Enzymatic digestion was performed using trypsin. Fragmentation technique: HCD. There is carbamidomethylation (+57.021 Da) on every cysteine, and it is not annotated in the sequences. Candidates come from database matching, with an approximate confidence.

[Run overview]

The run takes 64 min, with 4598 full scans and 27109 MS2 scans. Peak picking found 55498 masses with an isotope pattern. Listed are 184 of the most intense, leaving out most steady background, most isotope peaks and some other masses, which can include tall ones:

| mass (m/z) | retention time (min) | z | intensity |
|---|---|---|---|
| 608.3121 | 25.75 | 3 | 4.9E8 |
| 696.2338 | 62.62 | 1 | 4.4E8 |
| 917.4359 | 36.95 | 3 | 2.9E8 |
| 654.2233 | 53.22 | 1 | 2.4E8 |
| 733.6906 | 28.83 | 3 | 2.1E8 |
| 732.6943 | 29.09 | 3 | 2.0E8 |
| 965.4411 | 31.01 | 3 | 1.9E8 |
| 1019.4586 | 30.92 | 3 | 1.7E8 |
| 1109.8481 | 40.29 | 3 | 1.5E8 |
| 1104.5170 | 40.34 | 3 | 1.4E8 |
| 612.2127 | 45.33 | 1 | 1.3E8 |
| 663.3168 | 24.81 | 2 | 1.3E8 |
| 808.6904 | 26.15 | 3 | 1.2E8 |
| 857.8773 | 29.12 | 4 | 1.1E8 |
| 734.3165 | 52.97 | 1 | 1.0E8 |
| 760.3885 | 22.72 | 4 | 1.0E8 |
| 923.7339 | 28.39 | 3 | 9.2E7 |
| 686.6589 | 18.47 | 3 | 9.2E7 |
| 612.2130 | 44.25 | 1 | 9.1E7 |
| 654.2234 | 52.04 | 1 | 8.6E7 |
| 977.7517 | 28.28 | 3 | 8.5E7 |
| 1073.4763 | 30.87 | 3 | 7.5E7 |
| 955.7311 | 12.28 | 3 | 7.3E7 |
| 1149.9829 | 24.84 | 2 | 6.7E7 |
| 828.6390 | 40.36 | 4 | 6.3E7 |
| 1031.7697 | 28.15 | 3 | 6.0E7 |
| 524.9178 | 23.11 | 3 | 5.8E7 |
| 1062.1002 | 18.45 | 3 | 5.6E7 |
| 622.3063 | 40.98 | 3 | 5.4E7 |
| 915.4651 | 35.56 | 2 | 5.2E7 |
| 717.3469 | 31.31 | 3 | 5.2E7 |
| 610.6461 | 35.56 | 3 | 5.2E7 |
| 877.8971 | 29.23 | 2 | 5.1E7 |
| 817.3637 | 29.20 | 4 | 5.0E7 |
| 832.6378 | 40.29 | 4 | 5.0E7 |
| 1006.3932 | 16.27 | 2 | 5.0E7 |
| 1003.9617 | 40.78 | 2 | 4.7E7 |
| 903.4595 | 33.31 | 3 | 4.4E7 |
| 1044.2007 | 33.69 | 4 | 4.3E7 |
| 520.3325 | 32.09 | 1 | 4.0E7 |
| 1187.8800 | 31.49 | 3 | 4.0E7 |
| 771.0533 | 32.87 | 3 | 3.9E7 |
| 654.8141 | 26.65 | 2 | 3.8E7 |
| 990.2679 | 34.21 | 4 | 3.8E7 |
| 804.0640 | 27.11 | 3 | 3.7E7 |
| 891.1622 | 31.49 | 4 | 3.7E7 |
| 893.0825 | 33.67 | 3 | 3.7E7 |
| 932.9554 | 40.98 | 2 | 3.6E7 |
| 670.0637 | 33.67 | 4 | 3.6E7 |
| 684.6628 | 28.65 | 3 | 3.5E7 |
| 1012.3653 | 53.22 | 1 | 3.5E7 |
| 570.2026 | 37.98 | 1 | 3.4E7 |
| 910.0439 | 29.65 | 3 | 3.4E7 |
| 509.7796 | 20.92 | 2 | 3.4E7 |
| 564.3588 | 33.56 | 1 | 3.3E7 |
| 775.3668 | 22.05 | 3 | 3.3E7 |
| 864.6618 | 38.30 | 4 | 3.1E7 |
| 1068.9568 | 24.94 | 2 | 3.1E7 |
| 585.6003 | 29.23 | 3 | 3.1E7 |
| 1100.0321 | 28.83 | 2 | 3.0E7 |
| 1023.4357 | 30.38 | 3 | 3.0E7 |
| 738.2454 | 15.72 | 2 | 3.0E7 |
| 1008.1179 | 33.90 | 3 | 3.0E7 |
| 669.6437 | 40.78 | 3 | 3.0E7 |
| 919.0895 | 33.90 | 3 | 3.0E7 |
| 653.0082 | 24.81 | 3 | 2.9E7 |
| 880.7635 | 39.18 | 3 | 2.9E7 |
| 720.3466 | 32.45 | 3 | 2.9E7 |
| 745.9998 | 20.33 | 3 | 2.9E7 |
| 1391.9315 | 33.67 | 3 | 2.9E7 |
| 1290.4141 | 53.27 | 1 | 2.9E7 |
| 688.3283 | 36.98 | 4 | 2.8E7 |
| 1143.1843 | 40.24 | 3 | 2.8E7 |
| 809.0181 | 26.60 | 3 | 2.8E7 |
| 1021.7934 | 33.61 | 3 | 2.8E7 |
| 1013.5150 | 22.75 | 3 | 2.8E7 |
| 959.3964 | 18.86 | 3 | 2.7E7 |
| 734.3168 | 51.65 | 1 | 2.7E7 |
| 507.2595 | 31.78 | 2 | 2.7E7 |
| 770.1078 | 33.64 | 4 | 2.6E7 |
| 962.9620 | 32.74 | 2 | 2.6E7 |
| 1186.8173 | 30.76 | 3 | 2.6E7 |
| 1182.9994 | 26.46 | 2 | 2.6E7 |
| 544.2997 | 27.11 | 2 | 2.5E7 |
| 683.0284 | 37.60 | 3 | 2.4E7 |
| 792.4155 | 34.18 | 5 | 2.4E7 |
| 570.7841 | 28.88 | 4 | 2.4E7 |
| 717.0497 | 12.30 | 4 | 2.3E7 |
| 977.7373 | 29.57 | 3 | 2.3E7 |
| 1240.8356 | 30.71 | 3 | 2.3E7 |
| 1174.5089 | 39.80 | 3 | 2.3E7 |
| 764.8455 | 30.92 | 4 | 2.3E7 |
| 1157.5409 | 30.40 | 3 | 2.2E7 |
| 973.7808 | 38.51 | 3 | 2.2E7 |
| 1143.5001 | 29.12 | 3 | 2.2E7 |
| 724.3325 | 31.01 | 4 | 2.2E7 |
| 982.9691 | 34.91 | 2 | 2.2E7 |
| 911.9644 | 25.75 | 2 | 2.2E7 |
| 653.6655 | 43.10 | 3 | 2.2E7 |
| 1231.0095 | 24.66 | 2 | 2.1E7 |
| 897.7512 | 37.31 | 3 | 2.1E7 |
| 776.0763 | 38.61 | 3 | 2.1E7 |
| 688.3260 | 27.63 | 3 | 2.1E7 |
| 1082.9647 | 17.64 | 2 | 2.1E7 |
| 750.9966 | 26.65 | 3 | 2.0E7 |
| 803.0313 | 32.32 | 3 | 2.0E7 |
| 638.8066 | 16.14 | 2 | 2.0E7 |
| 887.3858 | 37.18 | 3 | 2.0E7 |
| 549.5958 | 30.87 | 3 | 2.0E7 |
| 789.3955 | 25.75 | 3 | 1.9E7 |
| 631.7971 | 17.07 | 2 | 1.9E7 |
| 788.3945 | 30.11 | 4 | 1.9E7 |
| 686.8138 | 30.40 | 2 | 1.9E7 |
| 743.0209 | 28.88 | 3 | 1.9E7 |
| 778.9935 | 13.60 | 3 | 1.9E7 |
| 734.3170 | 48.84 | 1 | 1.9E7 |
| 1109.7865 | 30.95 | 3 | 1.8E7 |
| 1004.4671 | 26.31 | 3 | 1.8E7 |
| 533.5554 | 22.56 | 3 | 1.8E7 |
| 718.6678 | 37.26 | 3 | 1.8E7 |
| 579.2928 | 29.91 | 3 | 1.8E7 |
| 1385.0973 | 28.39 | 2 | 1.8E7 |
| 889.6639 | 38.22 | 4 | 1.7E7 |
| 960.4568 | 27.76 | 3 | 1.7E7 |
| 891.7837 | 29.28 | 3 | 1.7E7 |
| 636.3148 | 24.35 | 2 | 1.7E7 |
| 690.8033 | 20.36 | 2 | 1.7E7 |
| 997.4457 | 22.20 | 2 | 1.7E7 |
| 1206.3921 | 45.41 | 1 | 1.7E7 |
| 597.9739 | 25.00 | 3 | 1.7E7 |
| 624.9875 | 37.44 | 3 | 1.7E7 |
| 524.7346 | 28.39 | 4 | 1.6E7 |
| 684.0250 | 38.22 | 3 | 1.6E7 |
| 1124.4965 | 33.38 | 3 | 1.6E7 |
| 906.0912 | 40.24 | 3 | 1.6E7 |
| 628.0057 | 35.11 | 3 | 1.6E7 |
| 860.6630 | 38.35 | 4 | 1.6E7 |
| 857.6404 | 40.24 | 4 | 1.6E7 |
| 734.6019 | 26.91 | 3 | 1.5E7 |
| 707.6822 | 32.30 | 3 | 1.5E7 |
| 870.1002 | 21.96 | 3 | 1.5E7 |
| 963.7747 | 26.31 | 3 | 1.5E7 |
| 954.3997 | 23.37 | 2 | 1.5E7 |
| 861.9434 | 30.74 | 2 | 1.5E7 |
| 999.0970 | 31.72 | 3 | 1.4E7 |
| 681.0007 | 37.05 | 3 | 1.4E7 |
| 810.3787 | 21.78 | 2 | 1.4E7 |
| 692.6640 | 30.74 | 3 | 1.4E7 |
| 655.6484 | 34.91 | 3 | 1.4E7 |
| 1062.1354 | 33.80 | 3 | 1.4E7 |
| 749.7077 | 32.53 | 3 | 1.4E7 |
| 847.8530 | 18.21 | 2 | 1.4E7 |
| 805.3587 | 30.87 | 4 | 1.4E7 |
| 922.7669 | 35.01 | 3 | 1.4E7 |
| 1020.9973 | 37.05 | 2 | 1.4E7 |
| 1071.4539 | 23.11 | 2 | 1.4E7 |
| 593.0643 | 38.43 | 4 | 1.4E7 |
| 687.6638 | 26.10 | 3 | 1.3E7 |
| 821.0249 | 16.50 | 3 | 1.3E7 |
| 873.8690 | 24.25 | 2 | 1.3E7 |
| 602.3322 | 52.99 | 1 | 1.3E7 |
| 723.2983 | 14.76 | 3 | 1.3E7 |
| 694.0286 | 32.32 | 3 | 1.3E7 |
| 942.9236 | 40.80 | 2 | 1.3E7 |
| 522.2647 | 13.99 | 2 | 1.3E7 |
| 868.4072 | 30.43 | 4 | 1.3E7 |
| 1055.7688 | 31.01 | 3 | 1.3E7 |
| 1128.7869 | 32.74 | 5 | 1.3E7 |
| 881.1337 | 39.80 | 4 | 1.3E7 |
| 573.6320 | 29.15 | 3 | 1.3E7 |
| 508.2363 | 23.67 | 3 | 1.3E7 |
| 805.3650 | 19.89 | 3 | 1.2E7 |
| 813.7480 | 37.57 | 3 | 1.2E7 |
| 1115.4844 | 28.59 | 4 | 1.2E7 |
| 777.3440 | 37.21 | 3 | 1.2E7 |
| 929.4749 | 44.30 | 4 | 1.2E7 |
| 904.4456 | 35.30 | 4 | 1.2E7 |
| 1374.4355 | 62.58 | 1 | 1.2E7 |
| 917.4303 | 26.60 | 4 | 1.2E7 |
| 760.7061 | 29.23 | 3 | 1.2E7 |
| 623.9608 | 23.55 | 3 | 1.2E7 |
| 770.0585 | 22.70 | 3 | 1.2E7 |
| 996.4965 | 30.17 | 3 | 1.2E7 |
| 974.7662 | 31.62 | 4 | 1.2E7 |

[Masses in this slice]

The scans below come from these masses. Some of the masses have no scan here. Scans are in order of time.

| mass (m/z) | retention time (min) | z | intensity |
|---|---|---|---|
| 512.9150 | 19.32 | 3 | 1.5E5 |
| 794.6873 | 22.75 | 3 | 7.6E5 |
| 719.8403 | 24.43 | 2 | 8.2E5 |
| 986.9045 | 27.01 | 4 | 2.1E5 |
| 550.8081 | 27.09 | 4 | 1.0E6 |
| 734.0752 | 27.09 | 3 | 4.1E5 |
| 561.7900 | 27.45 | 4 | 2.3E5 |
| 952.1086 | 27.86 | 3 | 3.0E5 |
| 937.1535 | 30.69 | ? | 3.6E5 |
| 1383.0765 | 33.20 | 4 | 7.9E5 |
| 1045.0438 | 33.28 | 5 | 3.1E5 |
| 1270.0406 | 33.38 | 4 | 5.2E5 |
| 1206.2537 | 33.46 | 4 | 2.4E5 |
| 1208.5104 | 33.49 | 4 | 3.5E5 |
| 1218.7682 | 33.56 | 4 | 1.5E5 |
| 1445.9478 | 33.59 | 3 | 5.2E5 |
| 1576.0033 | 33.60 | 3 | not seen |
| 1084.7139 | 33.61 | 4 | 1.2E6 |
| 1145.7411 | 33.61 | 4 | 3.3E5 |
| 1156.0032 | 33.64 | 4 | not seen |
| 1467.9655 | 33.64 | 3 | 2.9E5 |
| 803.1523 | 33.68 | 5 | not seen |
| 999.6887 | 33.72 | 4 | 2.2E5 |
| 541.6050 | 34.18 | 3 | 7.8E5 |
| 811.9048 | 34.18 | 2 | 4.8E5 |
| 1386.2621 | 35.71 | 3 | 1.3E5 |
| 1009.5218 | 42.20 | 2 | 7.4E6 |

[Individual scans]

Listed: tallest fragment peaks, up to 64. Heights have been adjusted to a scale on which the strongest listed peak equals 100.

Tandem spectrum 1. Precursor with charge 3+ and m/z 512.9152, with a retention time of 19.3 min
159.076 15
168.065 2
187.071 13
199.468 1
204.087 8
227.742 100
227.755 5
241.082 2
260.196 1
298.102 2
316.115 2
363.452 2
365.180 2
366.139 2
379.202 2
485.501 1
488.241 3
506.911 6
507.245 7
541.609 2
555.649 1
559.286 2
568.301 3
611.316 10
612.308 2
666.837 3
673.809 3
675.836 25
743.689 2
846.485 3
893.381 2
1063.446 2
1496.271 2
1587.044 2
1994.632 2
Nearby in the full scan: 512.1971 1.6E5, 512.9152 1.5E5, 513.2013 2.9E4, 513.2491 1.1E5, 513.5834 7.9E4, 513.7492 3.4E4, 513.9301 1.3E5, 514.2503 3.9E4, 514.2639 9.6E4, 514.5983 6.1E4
Peak annotations: 159.08 = a2 | 187.07 = b2 | 260.20 = y2 | 298.10 = b3-H2O | 316.12 = b3 | 506.91 = parent-H2O^3+ | 507.25 = parent-H2O^3+ M+1 | 559.29 = y10-NH3^2+ | 611.32 = y11^2+ | 666.84 = y12-H2O^2+ | 675.84 = y12^2+ | 846.49 = y7
Peptide: GEESNSSANKCLLK
Posterior probability: 90%

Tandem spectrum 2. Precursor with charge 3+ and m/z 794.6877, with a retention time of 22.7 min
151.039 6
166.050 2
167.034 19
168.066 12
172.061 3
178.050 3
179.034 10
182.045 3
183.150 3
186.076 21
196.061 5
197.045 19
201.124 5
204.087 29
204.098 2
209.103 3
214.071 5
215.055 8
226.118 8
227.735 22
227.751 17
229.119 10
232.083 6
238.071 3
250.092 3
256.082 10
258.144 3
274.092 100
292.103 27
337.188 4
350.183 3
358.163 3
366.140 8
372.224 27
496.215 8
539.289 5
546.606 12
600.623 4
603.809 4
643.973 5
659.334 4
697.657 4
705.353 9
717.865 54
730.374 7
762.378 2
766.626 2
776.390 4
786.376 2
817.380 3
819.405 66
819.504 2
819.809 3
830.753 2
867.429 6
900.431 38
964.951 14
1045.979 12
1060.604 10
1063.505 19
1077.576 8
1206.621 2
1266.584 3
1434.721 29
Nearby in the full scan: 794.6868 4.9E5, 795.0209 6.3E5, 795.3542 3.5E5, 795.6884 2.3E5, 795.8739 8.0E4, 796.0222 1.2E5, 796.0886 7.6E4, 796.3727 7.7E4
Peak annotations: 168.07 = HexNAc-2H2O | 186.08 = HexNAc-H2O | 201.12 = a2 | 204.09 = HexNAc | 209.10 = internal-HA | 226.12 = internal-PQ | 229.12 = b2 | 258.14 = y2-NH3 | 274.09 = NeuAc-H2O | 292.10 = NeuAc | 358.16 = b3 | 366.14 = HexHexNAc | 372.22 = y3 | 539.29 = y10^2+ | 546.61 = Y1^3+ | 603.81 = y11^2+ | 659.33 = y6 | 705.35 = b6 | 717.87 = Y0^2+ | 730.37 = y7 | 776.39 = b7 | 819.41 = Y1^2+ | 867.43 = y8 | 1063.51 = b10 | 1077.58 = y10 | 1206.62 = y11 | 1434.72 = Y0
Peptide: VEEPIHAT[+947.3230]ADPQK
Posterior probability: 90%

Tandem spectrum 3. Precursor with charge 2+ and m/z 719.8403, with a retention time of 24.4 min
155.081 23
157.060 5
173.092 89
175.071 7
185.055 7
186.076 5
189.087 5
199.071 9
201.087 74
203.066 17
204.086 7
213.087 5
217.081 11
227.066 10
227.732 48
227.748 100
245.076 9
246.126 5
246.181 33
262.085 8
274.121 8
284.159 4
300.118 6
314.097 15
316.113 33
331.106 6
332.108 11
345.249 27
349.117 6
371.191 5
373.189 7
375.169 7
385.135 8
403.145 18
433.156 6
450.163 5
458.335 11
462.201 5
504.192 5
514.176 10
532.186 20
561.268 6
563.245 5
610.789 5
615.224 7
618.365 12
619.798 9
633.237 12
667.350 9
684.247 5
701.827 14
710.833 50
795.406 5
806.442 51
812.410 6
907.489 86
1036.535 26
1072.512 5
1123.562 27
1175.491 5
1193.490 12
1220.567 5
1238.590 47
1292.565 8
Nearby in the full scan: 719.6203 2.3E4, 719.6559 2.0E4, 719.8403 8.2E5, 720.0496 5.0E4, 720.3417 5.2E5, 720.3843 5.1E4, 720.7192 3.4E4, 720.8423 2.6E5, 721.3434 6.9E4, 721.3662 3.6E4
Peak annotations: 173.09 = a2 | 175.07 = internal-DS-CO | 185.06 = internal-DS-H2O | 189.09 = internal-TS | 199.07 = internal-SE-H2O | 201.09 = b2 | 203.07 = internal-DS | 217.08 = internal-SE | 227.07 = internal-ED-H2O | 245.08 = internal-ED | 246.13 = internal-CI-CO | 246.18 = y2 | 262.09 = internal-TC | 274.12 = internal-CI | 314.10 = internal-EDS-H2O | 316.11 = b3 | 331.11 = internal-STC-H2O | 332.11 = internal-EDS | 345.25 = y3 | 349.12 = internal-STC | 373.19 = internal-CIV | 375.17 = internal-TCI | 385.14 = b4-H2O | 403.15 = b4 | 433.16 = internal-DSET | 450.16 = internal-TSTC | 458.34 = y4 | 462.20 = internal-STCI | 504.19 = a5 | 514.18 = b5-H2O | 532.19 = b5 | 610.79 = y11-H2O^2+ | 615.22 = b6-H2O | 618.37 = y5 | 619.80 = y11^2+ | 633.24 = b6 | 710.83 = parent-H2O^2+ | 806.44 = y7 | 907.49 = y8 | 1036.54 = y9 | 1123.56 = y10 | 1175.49 = b11-H2O | 1193.49 = b11 | 1238.59 = y11 | 1292.57 = b12
Peptide: AEDSETSTCIVVK
Posterior probability: 99%

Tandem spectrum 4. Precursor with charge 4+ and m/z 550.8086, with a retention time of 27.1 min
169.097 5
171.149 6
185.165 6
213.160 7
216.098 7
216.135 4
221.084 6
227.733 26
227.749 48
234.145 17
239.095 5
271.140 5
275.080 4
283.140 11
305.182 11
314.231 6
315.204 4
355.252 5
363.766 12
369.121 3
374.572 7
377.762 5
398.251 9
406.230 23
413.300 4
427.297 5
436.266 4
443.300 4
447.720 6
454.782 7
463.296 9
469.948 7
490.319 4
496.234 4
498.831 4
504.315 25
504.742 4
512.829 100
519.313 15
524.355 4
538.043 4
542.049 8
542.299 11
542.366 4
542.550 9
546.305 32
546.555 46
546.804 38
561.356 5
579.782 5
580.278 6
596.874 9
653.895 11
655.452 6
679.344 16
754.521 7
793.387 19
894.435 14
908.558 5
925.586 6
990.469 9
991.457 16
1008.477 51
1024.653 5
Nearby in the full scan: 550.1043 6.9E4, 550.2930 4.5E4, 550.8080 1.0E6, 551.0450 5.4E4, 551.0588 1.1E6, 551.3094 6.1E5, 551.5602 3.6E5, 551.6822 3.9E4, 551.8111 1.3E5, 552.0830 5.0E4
Peak annotations: 169.10 = internal-PA | 185.17 = internal-VI-CO | 213.16 = internal-VI | 216.10 = internal-NT | 216.14 = b2 | 234.15 = y2 | 271.14 = internal-VGN | 275.08 = internal-NC | 283.14 = internal-NPA | 305.18 = y3 | 315.20 = b3 | 374.57 = b11^3+ | 377.76 = b7^2+ | 398.25 = b12^3+ | 406.23 = y4 | 427.30 = b8^2+ | 436.27 = b13^3+ | 443.30 = b4 | 447.72 = y8^2+ | 469.95 = b14^3+ | 496.23 = y9-NH3^2+ | 504.32 = b10-NH3^2+ | 504.74 = y9^2+ | 512.83 = b10^2+ | 519.31 = y5 | 524.36 = b5-H2O | 542.37 = b5 | 546.31 = parent-H2O^4+ | 546.56 = parent-NH3^4+ | 546.80 = parent-NH3^4+ M+1 | 561.36 = b11^2+ | 579.78 = y11-H2O^2+ | 580.28 = y11-NH3^2+ | 596.87 = b12^2+ | 653.90 = b13^2+ | 655.45 = b6 | 679.34 = y6 | 754.52 = b7 | 793.39 = y7 | 894.44 = y8 | 990.47 = y9-H2O | 991.46 = y9-NH3 | 1008.48 = y9 | 1024.65 = b10
Peptide: KSVKVIVVGNPANTNCLTASK
Posterior probability: 99%

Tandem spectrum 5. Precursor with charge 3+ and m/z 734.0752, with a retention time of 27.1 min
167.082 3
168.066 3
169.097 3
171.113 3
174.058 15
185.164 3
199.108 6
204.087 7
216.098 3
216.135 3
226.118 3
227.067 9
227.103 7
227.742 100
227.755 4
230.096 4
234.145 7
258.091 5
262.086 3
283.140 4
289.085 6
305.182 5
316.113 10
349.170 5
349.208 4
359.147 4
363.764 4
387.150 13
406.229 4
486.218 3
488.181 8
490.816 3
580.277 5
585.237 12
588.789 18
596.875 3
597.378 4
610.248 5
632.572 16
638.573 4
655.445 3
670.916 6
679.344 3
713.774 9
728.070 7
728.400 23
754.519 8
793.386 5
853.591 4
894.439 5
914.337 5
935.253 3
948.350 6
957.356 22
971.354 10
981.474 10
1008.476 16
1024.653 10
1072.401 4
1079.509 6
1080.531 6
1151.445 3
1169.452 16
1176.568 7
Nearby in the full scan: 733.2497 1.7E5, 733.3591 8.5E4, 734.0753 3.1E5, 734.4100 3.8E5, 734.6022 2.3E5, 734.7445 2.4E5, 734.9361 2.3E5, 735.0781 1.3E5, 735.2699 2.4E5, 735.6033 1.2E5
Same neutral mass as scan 4, in a different charge state and at about the same time. Shared peaks include that scan's b12^2+, y2, y3, y4, y6, y7, y8 and y9.
Peak annotations: 199.11 = b2-NH3 | 216.14 = b2 | 234.15 = y2 | 283.14 = internal-NPA | 305.18 = y3 | 406.23 = y4 | 580.28 = y11-NH3^2+ | 588.79 = y11^2+ | 596.88 = b12^2+ | 597.38 = b12^2+ M+1 | 655.45 = b6 | 679.34 = y6 | 728.07 = parent-H2O^3+ | 728.40 = parent-NH3^3+ | 754.52 = b7 | 793.39 = y7 | 853.59 = b8 | 894.44 = y8 | 1008.48 = y9 | 1024.65 = b10 | 1079.51 = y10 | 1176.57 = y11
Peptide: KSVKVIVVGNPANTNCLTASK
Posterior probability: 99%

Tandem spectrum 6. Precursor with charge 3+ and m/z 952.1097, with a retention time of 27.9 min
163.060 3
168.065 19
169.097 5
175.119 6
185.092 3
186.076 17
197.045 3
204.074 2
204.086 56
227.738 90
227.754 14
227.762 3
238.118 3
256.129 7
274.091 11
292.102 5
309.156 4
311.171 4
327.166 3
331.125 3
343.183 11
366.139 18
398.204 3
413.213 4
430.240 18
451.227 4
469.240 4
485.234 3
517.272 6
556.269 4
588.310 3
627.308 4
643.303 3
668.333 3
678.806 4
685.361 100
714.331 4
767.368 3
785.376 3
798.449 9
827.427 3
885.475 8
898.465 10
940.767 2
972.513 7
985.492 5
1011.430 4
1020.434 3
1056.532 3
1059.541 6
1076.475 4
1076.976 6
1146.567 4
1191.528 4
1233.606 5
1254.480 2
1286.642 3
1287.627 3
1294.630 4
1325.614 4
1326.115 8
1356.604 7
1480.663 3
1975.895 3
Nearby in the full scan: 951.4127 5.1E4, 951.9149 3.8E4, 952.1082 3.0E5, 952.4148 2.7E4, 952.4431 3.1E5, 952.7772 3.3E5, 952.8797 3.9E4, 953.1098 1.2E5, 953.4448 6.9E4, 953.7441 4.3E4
Peak annotations: 169.10 = internal-AP | 175.12 = y1 | 185.09 = internal-SP | 238.12 = internal-PAS-H2O | 256.13 = internal-PAS | 311.17 = b4 | 327.17 = internal-APAS | 343.18 = y7^2+ | 398.20 = b5 | 413.21 = y4-NH3 | 430.24 = y4 | 451.23 = b6-H2O | 469.24 = b6 | 485.23 = internal-PASASA | 517.27 = y5 | 556.27 = b7 | 588.31 = y6 | 627.31 = b8 | 668.33 = y7-NH3 | 685.36 = y7 | 714.33 = b9 | 767.37 = b10-H2O | 785.38 = b10 | 798.45 = y8 | 885.48 = y9 | 898.47 = b11 | 972.51 = y10 | 985.49 = b12 | 1056.53 = b13 | 1059.54 = y11 | 1146.57 = y12 | 1233.61 = y13 | 1287.63 = b16 | 1356.60 = y30^2+ | 1480.66 = y15
Peptide: AAPASASASALSAGSSSSCSSSSSLPASPASR
Posterior probability: 99%

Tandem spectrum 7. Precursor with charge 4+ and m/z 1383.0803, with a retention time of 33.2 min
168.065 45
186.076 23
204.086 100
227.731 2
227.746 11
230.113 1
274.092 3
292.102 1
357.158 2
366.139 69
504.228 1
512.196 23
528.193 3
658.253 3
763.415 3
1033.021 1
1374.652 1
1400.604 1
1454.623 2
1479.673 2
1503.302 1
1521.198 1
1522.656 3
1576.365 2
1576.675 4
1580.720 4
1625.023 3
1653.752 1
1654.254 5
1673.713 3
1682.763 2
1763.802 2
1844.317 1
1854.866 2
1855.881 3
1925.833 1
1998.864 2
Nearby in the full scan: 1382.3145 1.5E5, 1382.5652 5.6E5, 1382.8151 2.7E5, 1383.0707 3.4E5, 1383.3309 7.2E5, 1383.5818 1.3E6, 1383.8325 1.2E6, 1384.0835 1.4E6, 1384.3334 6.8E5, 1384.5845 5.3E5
Peak annotations: none
Peptide: unassigned

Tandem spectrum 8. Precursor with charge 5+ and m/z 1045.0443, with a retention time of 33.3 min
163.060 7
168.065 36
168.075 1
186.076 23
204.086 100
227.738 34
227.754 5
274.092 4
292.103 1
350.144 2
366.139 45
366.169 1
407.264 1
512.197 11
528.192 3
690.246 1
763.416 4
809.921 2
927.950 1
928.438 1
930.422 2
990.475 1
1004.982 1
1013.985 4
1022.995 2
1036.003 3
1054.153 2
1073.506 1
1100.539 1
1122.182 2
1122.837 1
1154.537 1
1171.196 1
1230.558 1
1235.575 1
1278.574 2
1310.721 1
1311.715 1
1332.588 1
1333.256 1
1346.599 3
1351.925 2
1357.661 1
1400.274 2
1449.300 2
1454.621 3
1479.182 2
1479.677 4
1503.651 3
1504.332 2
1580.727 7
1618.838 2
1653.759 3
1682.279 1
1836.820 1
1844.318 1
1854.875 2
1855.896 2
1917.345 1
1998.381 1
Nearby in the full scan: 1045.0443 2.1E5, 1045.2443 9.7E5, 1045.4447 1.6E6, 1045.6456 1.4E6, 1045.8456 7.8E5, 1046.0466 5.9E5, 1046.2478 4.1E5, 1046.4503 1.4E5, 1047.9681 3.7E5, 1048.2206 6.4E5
Peak annotations: none
Peptide: unknown

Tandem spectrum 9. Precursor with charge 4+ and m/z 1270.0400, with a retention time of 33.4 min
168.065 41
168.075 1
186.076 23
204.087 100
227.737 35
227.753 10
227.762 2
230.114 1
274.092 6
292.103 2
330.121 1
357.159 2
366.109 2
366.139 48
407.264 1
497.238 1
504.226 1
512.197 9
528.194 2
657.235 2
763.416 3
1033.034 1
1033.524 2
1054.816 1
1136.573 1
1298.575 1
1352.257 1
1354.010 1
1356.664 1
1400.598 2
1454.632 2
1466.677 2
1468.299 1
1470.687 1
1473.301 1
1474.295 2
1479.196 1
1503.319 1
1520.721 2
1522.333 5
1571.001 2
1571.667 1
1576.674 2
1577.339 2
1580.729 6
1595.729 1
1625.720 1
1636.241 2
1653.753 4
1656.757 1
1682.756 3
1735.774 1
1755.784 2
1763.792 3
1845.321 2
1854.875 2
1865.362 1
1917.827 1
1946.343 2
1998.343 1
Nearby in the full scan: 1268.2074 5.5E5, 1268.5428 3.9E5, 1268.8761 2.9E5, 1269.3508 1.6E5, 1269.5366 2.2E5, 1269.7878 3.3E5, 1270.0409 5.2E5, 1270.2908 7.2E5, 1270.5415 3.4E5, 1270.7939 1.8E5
Peak annotations: 168.07 = HexNAc-2H2O | 186.08 = HexNAc-H2O | 204.09 = HexNAc | 230.11 = b2 | 357.16 = internal-PCV | 366.14 = HexHexNAc | 407.26 = y3 | 497.24 = b5-NH3 | 504.23 = internal-PCVF | 512.20 = HexHexNAcFuc | 528.19 = Hex2HexNAc | 763.42 = y6 | 1136.57 = y10 | 1356.66 = y12 | 1479.20 = Y0^2+ | 1580.73 = Y1^2+ | 1653.75 = Y1+Fuc^2+ | 1656.76 = y14 | 1854.88 = y16
Peptide: TQLGNCSGIGDPTHYGYSTGQPCVFIK, glycosylated (about 2118 Da of glycan, composition uncertain), taking the precursor as the M+2 isotope peak
Posterior probability: 90%

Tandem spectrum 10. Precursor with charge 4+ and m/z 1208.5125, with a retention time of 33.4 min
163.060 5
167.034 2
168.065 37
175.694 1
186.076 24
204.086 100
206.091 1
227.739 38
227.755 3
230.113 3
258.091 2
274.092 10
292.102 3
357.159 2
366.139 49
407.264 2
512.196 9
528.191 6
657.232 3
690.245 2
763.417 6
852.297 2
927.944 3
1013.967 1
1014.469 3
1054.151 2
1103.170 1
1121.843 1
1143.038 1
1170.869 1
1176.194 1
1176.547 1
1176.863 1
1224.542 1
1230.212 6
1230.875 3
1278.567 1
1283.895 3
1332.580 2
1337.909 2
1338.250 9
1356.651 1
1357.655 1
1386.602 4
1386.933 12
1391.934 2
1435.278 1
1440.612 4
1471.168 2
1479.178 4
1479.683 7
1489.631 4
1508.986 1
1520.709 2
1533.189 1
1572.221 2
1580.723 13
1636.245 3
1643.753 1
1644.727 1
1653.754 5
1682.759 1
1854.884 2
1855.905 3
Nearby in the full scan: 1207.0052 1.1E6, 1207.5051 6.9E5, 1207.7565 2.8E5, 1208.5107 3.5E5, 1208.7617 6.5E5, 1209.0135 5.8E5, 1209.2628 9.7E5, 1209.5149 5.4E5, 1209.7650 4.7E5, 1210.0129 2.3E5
Peak annotations: 168.07 = HexNAc-2H2O | 186.08 = HexNAc-H2O | 204.09 = HexNAc | 230.11 = b2 | 258.09 = internal-PC | 357.16 = internal-PCV | 366.14 = HexHexNAc | 407.26 = y3 | 512.20 = HexHexNAcFuc | 528.19 = Hex2HexNAc | 763.42 = y6 | 927.94 = y16^2+ | 1013.97 = y18^2+ | 1014.47 = y18^2+ M+1 | 1054.15 = Y1^3+ | 1121.84 = Y2^3+ | 1283.90 = Y5^3+ | 1356.65 = y12 | 1357.66 = y12 M+1 | 1479.18 = Y0^2+ | 1479.68 = Y0^2+ M+1 | 1580.72 = Y1^2+ | 1653.75 = Y1+Fuc^2+ | 1854.88 = y16
Peptide: TQLGNCSGIGDPTHYGYSTGQPCVFIK with an N-glycan of about 1874 Da, composition not settled
Posterior probability: 90%

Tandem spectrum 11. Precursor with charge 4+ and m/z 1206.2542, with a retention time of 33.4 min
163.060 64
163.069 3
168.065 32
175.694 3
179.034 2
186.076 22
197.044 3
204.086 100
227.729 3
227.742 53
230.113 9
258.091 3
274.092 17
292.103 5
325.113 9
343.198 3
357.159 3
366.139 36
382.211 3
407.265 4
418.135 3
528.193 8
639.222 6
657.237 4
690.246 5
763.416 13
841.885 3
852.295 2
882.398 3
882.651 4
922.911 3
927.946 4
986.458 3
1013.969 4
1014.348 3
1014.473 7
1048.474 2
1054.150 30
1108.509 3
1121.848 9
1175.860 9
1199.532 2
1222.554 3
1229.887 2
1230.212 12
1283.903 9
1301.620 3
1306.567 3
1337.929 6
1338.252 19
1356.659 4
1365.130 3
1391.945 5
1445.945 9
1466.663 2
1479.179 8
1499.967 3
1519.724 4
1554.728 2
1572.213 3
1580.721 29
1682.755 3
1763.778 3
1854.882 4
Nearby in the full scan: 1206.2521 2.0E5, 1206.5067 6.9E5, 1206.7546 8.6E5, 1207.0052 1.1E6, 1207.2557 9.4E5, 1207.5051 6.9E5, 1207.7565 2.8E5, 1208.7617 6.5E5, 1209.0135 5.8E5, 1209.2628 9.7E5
Peak annotations: 168.07 = HexNAc-2H2O | 186.08 = HexNAc-H2O | 204.09 = HexNAc | 230.11 = b2 | 258.09 = internal-PC | 343.20 = b3 | 357.16 = internal-PCV | 366.14 = HexHexNAc | 382.21 = y6^2+ | 407.27 = y3 | 528.19 = Hex2HexNAc | 763.42 = y6 | 927.95 = y16^2+ | 986.46 = Y0^3+ | 1013.97 = y18^2+ | 1014.47 = y18^2+ M+1 | 1054.15 = Y1^3+ | 1121.85 = Y2^3+ | 1175.86 = Y3^3+ | 1222.55 = y22^2+ | 1229.89 = Y4^3+ | 1283.90 = Y5^3+ | 1356.66 = y12 | 1479.18 = Y0^2+ | 1519.72 = y13 | 1580.72 = Y1^2+ | 1854.88 = y16
Peptide: TQLGNCSGIGDPTHYGYSTGQPCVFIK with an N-glycan of about 1865 Da, composition not settled
Posterior probability: 90%

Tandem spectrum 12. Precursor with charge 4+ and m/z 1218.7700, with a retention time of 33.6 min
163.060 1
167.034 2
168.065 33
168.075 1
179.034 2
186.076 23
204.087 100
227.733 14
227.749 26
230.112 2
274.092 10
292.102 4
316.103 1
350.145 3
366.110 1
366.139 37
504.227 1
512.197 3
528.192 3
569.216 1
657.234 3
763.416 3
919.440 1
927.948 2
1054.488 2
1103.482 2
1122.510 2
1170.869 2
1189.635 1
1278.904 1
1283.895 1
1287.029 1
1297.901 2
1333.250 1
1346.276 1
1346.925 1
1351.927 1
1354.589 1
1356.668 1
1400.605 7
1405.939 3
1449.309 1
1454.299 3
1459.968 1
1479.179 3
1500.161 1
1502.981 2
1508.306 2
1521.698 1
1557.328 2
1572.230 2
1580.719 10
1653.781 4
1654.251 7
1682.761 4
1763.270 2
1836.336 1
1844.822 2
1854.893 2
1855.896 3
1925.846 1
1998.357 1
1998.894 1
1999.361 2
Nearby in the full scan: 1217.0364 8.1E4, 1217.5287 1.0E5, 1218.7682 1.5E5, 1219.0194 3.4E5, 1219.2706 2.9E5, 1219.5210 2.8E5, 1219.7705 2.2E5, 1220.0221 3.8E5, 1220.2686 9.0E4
Peak annotations: none
Peptide: not identified

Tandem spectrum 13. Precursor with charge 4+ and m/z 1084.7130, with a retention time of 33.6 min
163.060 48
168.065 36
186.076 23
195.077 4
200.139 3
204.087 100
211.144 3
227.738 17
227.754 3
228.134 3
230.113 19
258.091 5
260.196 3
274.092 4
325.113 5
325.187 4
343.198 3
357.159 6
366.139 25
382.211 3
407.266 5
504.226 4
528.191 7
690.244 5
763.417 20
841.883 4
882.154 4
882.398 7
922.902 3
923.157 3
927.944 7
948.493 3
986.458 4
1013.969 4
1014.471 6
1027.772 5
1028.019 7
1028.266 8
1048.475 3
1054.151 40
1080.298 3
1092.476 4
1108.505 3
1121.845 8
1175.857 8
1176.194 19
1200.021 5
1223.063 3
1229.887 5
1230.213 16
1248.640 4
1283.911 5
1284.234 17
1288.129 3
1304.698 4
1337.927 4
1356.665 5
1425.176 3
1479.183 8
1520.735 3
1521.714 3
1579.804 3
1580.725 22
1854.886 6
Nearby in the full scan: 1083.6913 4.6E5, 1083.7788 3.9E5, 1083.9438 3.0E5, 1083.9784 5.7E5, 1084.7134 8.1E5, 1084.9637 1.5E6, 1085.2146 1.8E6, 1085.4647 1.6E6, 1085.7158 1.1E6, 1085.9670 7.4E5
Peak annotations: 168.07 = HexNAc-2H2O | 186.08 = HexNAc-H2O | 204.09 = HexNAc | 228.13 = internal-GIG | 230.11 = b2 | 258.09 = internal-PC | 260.20 = y2 | 325.19 = b3-H2O | 343.20 = b3 | 357.16 = internal-PCV | 366.14 = HexHexNAc | 382.21 = y6^2+ | 407.27 = y3 | 504.23 = internal-PCVF | 528.19 = Hex2HexNAc | 763.42 = y6 | 882.15 = Y3^4+ | 882.40 = Y3^4+ M+1 | 927.94 = y16^2+ | 948.49 = y8 | 986.46 = Y0^3+ | 1013.97 = y18^2+ | 1014.47 = y18^2+ M+1 | 1054.15 = Y1^3+ | 1121.85 = Y2^3+ | 1175.86 = Y3^3+ | 1176.19 = Y3^3+ M+1 | 1229.89 = Y4^3+ | 1230.21 = Y4^3+ M+1 | 1356.67 = y12 | 1479.18 = Y0^2+ | 1580.73 = Y1^2+ | 1854.89 = y16
Peptide: TQLGN[+1378.4757]CSGIGDPTHYGYSTGQPCVFIK
Posterior probability: 90%

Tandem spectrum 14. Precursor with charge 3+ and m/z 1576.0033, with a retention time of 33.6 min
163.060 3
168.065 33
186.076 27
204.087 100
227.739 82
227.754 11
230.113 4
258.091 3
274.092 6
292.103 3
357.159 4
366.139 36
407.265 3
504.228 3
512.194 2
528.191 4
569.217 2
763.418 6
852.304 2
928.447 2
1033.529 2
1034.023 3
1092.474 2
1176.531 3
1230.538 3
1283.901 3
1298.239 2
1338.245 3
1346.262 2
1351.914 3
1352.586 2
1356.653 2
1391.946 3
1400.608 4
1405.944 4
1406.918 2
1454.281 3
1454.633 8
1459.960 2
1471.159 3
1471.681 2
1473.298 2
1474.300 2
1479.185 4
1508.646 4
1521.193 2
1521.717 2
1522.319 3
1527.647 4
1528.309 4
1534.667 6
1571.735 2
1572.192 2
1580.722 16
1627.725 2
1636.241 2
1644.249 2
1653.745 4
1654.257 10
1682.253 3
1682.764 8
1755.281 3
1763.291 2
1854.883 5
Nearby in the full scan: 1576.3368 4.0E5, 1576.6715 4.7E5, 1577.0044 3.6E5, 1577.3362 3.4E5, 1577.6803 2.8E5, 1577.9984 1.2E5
Peak annotations: none
Peptide: unidentified

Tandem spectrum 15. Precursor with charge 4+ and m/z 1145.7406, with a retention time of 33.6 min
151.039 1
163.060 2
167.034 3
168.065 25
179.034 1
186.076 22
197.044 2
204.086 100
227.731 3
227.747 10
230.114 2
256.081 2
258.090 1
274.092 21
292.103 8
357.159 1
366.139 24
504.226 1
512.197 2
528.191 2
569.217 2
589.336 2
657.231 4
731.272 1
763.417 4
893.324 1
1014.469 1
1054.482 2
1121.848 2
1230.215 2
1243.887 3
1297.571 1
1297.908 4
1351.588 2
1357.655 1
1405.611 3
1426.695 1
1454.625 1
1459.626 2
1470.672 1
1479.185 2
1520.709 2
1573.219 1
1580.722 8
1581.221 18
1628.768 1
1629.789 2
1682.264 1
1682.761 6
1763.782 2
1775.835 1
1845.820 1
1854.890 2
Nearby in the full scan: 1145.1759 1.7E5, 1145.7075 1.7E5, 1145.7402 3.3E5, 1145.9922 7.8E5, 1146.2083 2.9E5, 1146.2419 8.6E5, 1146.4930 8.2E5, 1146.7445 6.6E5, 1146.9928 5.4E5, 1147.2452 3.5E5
Peak annotations: none
Peptide: no reliable match

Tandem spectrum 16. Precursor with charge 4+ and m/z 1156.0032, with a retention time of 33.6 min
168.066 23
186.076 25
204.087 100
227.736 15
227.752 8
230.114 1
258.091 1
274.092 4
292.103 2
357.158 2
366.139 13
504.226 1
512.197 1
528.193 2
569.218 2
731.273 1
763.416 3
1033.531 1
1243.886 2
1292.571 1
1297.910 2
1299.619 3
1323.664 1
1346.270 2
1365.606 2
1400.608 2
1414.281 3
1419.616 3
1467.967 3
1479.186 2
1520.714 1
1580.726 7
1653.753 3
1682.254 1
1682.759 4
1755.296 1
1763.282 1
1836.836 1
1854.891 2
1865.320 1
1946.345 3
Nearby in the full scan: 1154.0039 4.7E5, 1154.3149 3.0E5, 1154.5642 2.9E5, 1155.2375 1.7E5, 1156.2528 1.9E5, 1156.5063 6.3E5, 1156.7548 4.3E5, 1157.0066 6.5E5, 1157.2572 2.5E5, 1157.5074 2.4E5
Peak annotations: none
Peptide: not identified

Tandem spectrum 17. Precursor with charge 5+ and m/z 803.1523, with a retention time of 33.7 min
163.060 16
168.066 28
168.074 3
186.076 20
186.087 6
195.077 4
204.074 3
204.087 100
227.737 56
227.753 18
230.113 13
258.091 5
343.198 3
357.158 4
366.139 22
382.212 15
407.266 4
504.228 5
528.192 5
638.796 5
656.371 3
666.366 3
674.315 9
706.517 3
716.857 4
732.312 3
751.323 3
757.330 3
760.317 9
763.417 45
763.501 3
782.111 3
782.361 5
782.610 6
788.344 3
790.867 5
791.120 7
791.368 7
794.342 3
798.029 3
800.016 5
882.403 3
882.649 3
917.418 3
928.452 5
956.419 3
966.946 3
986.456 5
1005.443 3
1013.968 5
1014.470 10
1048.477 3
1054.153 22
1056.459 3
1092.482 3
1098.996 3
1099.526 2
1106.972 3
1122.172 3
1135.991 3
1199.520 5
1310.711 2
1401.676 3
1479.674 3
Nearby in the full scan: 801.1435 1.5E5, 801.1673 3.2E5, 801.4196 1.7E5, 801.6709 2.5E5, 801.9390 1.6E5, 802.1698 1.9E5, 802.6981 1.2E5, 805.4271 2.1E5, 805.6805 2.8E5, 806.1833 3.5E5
Peak annotations: 168.07 = HexNAc-2H2O | 186.08 = HexNAc-H2O | 186.09 = internal-GQ | 204.09 = HexNAc | 230.11 = b2 | 258.09 = internal-PC | 343.20 = b3 | 357.16 = internal-PCV | 366.14 = HexHexNAc | 382.21 = y6^2+ | 407.27 = y3 | 504.23 = internal-PCVF | 528.19 = Hex2HexNAc | 666.37 = y5 | 763.42 = y6 | 790.87 = Y1^4+ | 791.12 = Y1^4+ M+1 | 791.37 = Y1^4+ M+2 | 986.46 = Y0^3+ | 1005.44 = b19^2+ | 1013.97 = y18^2+ | 1014.47 = y18^2+ M+1 | 1054.15 = Y1^3+
Peptide: TQLGN[+1054.3700]CSGIGDPTHYGYSTGQPCVFIK
Posterior probability: 90%

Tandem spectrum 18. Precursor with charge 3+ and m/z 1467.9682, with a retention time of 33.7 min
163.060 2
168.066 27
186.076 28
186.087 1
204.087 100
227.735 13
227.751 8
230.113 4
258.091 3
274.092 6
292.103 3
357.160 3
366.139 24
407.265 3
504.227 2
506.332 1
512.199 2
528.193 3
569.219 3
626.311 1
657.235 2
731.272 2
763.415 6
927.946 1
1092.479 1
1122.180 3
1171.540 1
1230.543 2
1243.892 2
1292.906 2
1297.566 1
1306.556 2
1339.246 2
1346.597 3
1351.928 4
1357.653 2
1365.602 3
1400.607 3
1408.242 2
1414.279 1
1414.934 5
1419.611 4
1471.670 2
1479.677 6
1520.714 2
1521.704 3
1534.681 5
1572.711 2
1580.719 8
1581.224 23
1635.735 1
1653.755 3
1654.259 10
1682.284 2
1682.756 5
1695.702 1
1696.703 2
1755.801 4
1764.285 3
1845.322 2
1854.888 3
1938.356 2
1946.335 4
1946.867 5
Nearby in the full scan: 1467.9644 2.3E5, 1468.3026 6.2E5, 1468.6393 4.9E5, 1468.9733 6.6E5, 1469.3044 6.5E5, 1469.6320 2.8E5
Peak annotations: none
Peptide: none found

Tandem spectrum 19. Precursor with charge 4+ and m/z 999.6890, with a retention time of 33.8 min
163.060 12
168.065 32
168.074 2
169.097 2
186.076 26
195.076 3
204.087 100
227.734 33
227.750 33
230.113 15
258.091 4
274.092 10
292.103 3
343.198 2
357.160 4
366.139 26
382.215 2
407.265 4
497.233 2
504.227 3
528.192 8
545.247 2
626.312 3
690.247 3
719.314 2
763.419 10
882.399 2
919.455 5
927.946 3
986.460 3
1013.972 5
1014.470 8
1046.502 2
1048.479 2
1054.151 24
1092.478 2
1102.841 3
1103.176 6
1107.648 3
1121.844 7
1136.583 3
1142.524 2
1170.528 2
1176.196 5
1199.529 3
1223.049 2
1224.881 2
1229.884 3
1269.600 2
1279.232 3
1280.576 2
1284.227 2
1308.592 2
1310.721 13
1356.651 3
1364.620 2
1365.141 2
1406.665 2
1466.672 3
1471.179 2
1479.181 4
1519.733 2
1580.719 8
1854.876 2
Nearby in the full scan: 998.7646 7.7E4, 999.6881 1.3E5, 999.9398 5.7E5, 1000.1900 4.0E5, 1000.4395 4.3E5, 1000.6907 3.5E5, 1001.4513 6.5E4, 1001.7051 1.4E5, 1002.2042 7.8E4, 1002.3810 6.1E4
Peak annotations: 168.07 = HexNAc-2H2O | 186.08 = HexNAc-H2O | 204.09 = HexNAc | 230.11 = b2 | 258.09 = internal-PC | 343.20 = b3 | 357.16 = internal-PCV | 366.14 = HexHexNAc | 382.22 = y6^2+ | 407.27 = y3 | 497.23 = b5-NH3 | 504.23 = internal-PCVF | 528.19 = Hex2HexNAc | 719.31 = internal-PTHYGY | 763.42 = y6 | 927.95 = y16^2+ | 986.46 = Y0^3+ | 1013.97 = y18^2+ | 1014.47 = y18^2+ M+1 | 1054.15 = Y1^3+ | 1102.84 = Y1+Fuc^3+ | 1103.18 = Y1+Fuc^3+ M+1 | 1121.84 = Y2^3+ | 1136.58 = y10 | 1142.52 = y21^2+ | 1170.53 = Y2+Fuc^3+ | 1229.88 = Y4^3+ | 1356.65 = y12 | 1364.62 = y25^2+ | 1479.18 = Y0^2+ | 1519.73 = y13 | 1580.72 = Y1^2+ | 1854.88 = y16
Peptide: TQLGNCSGIGDPTHYGYSTGQPCVFIK with an N-glycan of about 1038 Da, composition not settled
Posterior probability: 90%

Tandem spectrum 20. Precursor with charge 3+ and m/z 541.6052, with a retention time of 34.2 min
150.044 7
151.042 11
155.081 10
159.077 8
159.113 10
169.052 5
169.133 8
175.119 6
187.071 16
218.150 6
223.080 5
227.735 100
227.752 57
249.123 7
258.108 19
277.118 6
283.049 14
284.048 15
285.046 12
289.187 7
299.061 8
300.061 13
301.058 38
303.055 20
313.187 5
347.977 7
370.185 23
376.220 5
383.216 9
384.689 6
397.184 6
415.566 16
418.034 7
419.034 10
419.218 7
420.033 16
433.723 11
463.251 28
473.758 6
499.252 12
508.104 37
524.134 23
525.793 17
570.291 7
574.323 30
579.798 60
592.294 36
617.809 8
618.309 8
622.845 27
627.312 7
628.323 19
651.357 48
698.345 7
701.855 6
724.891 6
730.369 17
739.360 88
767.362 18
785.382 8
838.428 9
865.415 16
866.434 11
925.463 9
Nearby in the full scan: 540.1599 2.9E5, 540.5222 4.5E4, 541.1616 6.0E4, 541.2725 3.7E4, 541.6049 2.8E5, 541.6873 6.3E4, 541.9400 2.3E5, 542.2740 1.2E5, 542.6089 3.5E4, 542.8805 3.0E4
Peak annotations: 159.08 = a2 | 187.07 = b2 | 218.15 = y2 | 258.11 = b3 | 289.19 = y3 | 313.19 = internal-ALQ | 370.19 = y7^2+ | 376.22 = y4 | 463.25 = y5 | 499.25 = b5 | 570.29 = b6 | 592.29 = y6 | 617.81 = y13-H2O^2+ | 618.31 = y13-H2O^2+ M+1 | 627.31 = b7 | 698.35 = b8 | 739.36 = y7 | 767.36 = b9-H2O | 785.38 = b9 | 838.43 = y8 | 866.43 = b10-H2O | 925.46 = y9
Peptide: ADALQAGASVFESSAAK
Posterior probability: 99%

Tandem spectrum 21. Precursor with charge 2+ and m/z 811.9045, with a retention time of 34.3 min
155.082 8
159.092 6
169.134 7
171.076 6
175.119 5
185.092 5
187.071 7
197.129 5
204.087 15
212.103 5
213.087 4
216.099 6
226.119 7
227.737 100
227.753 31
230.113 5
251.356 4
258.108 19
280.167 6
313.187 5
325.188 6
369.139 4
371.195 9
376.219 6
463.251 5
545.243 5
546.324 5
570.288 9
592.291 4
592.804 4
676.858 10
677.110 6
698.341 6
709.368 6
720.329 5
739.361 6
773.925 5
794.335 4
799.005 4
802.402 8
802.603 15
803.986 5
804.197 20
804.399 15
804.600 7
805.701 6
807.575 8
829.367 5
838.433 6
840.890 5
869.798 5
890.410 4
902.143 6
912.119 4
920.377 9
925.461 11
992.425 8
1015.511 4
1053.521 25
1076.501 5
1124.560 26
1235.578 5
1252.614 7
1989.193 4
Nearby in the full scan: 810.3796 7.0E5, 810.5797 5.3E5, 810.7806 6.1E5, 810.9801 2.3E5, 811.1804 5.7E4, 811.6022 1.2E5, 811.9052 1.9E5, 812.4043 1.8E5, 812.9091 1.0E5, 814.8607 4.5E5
The same neutral mass as scan 20, at another charge and at about the same time. The peaks in common include that scan's b6, b8, y4, y5, y6, y7, y8 and y9.
Peak annotations: 187.07 = b2 | 216.10 = internal-GAS | 230.11 = a3 | 258.11 = b3 | 313.19 = internal-ALQ | 371.20 = b4 | 376.22 = y4 | 463.25 = y5 | 570.29 = b6 | 592.29 = y6 | 698.34 = b8 | 739.36 = y7 | 838.43 = y8 | 925.46 = y9 | 1053.52 = y11 | 1124.56 = y12 | 1252.61 = y13
Peptide: ADALQAGASVFESSAAK
Posterior probability: 99%

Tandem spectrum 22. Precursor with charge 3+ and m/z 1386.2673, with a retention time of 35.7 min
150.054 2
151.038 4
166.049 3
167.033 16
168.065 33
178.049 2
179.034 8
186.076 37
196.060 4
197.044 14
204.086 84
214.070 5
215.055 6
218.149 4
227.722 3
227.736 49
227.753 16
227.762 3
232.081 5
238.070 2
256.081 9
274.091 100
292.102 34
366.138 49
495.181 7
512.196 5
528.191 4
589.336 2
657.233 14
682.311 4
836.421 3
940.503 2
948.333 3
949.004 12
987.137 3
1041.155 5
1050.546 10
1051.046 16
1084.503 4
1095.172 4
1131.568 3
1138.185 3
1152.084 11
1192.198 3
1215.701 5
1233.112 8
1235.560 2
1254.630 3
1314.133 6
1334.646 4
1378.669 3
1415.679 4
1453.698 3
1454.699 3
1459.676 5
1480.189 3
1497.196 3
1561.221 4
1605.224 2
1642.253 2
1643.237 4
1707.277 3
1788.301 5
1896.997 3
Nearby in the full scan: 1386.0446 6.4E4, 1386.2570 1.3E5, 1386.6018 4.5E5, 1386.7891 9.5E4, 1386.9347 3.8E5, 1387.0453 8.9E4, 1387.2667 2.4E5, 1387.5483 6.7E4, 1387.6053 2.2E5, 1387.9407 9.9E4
Peak annotations: none
Peptide: unidentified

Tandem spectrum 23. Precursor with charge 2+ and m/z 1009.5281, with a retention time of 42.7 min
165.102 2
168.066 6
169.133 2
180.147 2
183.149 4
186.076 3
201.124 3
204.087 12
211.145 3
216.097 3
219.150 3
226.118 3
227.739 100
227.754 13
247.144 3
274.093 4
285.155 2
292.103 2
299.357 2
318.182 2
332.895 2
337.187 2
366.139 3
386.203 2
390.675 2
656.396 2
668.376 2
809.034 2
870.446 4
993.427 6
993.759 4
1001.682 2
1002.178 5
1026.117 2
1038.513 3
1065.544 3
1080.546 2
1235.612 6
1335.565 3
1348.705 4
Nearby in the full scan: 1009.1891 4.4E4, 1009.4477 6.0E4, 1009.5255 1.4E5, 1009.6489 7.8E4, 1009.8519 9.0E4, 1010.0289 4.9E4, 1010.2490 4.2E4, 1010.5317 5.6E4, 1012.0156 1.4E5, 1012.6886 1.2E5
Peak annotations: 285.16 = b3 | 386.20 = b4 | 1235.61 = y11 | 1348.71 = y12
Peptide: LGNTQGVISAFSTIMSVHR
Posterior probability: 60%
Lower-ranked matches: anything else 40%

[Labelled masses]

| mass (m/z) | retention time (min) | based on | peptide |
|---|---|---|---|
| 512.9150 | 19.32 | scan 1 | GEESNSSANKCLLK |
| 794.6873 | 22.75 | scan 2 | VEEPIHAT[+947.3230]ADPQK |
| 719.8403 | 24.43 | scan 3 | AEDSETSTCIVVK |
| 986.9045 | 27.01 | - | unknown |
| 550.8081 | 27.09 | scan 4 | KSVKVIVVGNPANTNCLTASK |
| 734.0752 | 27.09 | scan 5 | KSVKVIVVGNPANTNCLTASK |
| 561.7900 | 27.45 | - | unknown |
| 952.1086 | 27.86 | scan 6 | AAPASASASALSAGSSSSCSSSSSLPASPASR |
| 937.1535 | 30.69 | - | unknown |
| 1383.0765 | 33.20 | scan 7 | unknown |
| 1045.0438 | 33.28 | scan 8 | unknown |
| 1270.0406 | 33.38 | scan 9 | TQLGNCSGIGDPTHYGYSTGQPCVFIK carrying about 2118 Da of N-glycan of unsettled composition, taking the precursor as the M+2 isotope peak |
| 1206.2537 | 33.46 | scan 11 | TQLGNCSGIGDPTHYGYSTGQPCVFIK plus an N-glycan near 1865 Da; its composition is open |
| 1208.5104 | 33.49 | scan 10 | TQLGNCSGIGDPTHYGYSTGQPCVFIK, glycosylated (about 1874 Da of glycan, composition uncertain) |
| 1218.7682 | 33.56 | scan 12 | unknown |
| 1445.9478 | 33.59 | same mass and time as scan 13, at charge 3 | TQLGN[+1378.4757]CSGIGDPTHYGYSTGQPCVFIK |
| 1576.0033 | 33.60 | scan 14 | unknown |
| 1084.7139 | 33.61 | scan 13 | TQLGN[+1378.4757]CSGIGDPTHYGYSTGQPCVFIK |
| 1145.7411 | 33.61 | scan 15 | unknown |
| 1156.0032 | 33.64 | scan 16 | unknown |
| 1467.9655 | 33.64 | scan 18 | unknown |
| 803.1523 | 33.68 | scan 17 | TQLGN[+1054.3700]CSGIGDPTHYGYSTGQPCVFIK |
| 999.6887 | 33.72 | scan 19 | TQLGNCSGIGDPTHYGYSTGQPCVFIK plus an N-glycan near 1038 Da; its composition is open |
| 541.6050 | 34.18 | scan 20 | ADALQAGASVFESSAAK |
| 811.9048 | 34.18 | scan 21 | ADALQAGASVFESSAAK |
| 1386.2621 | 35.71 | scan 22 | unknown |
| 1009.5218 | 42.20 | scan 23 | LGNTQGVISAFSTIMSVHR (uncertain) |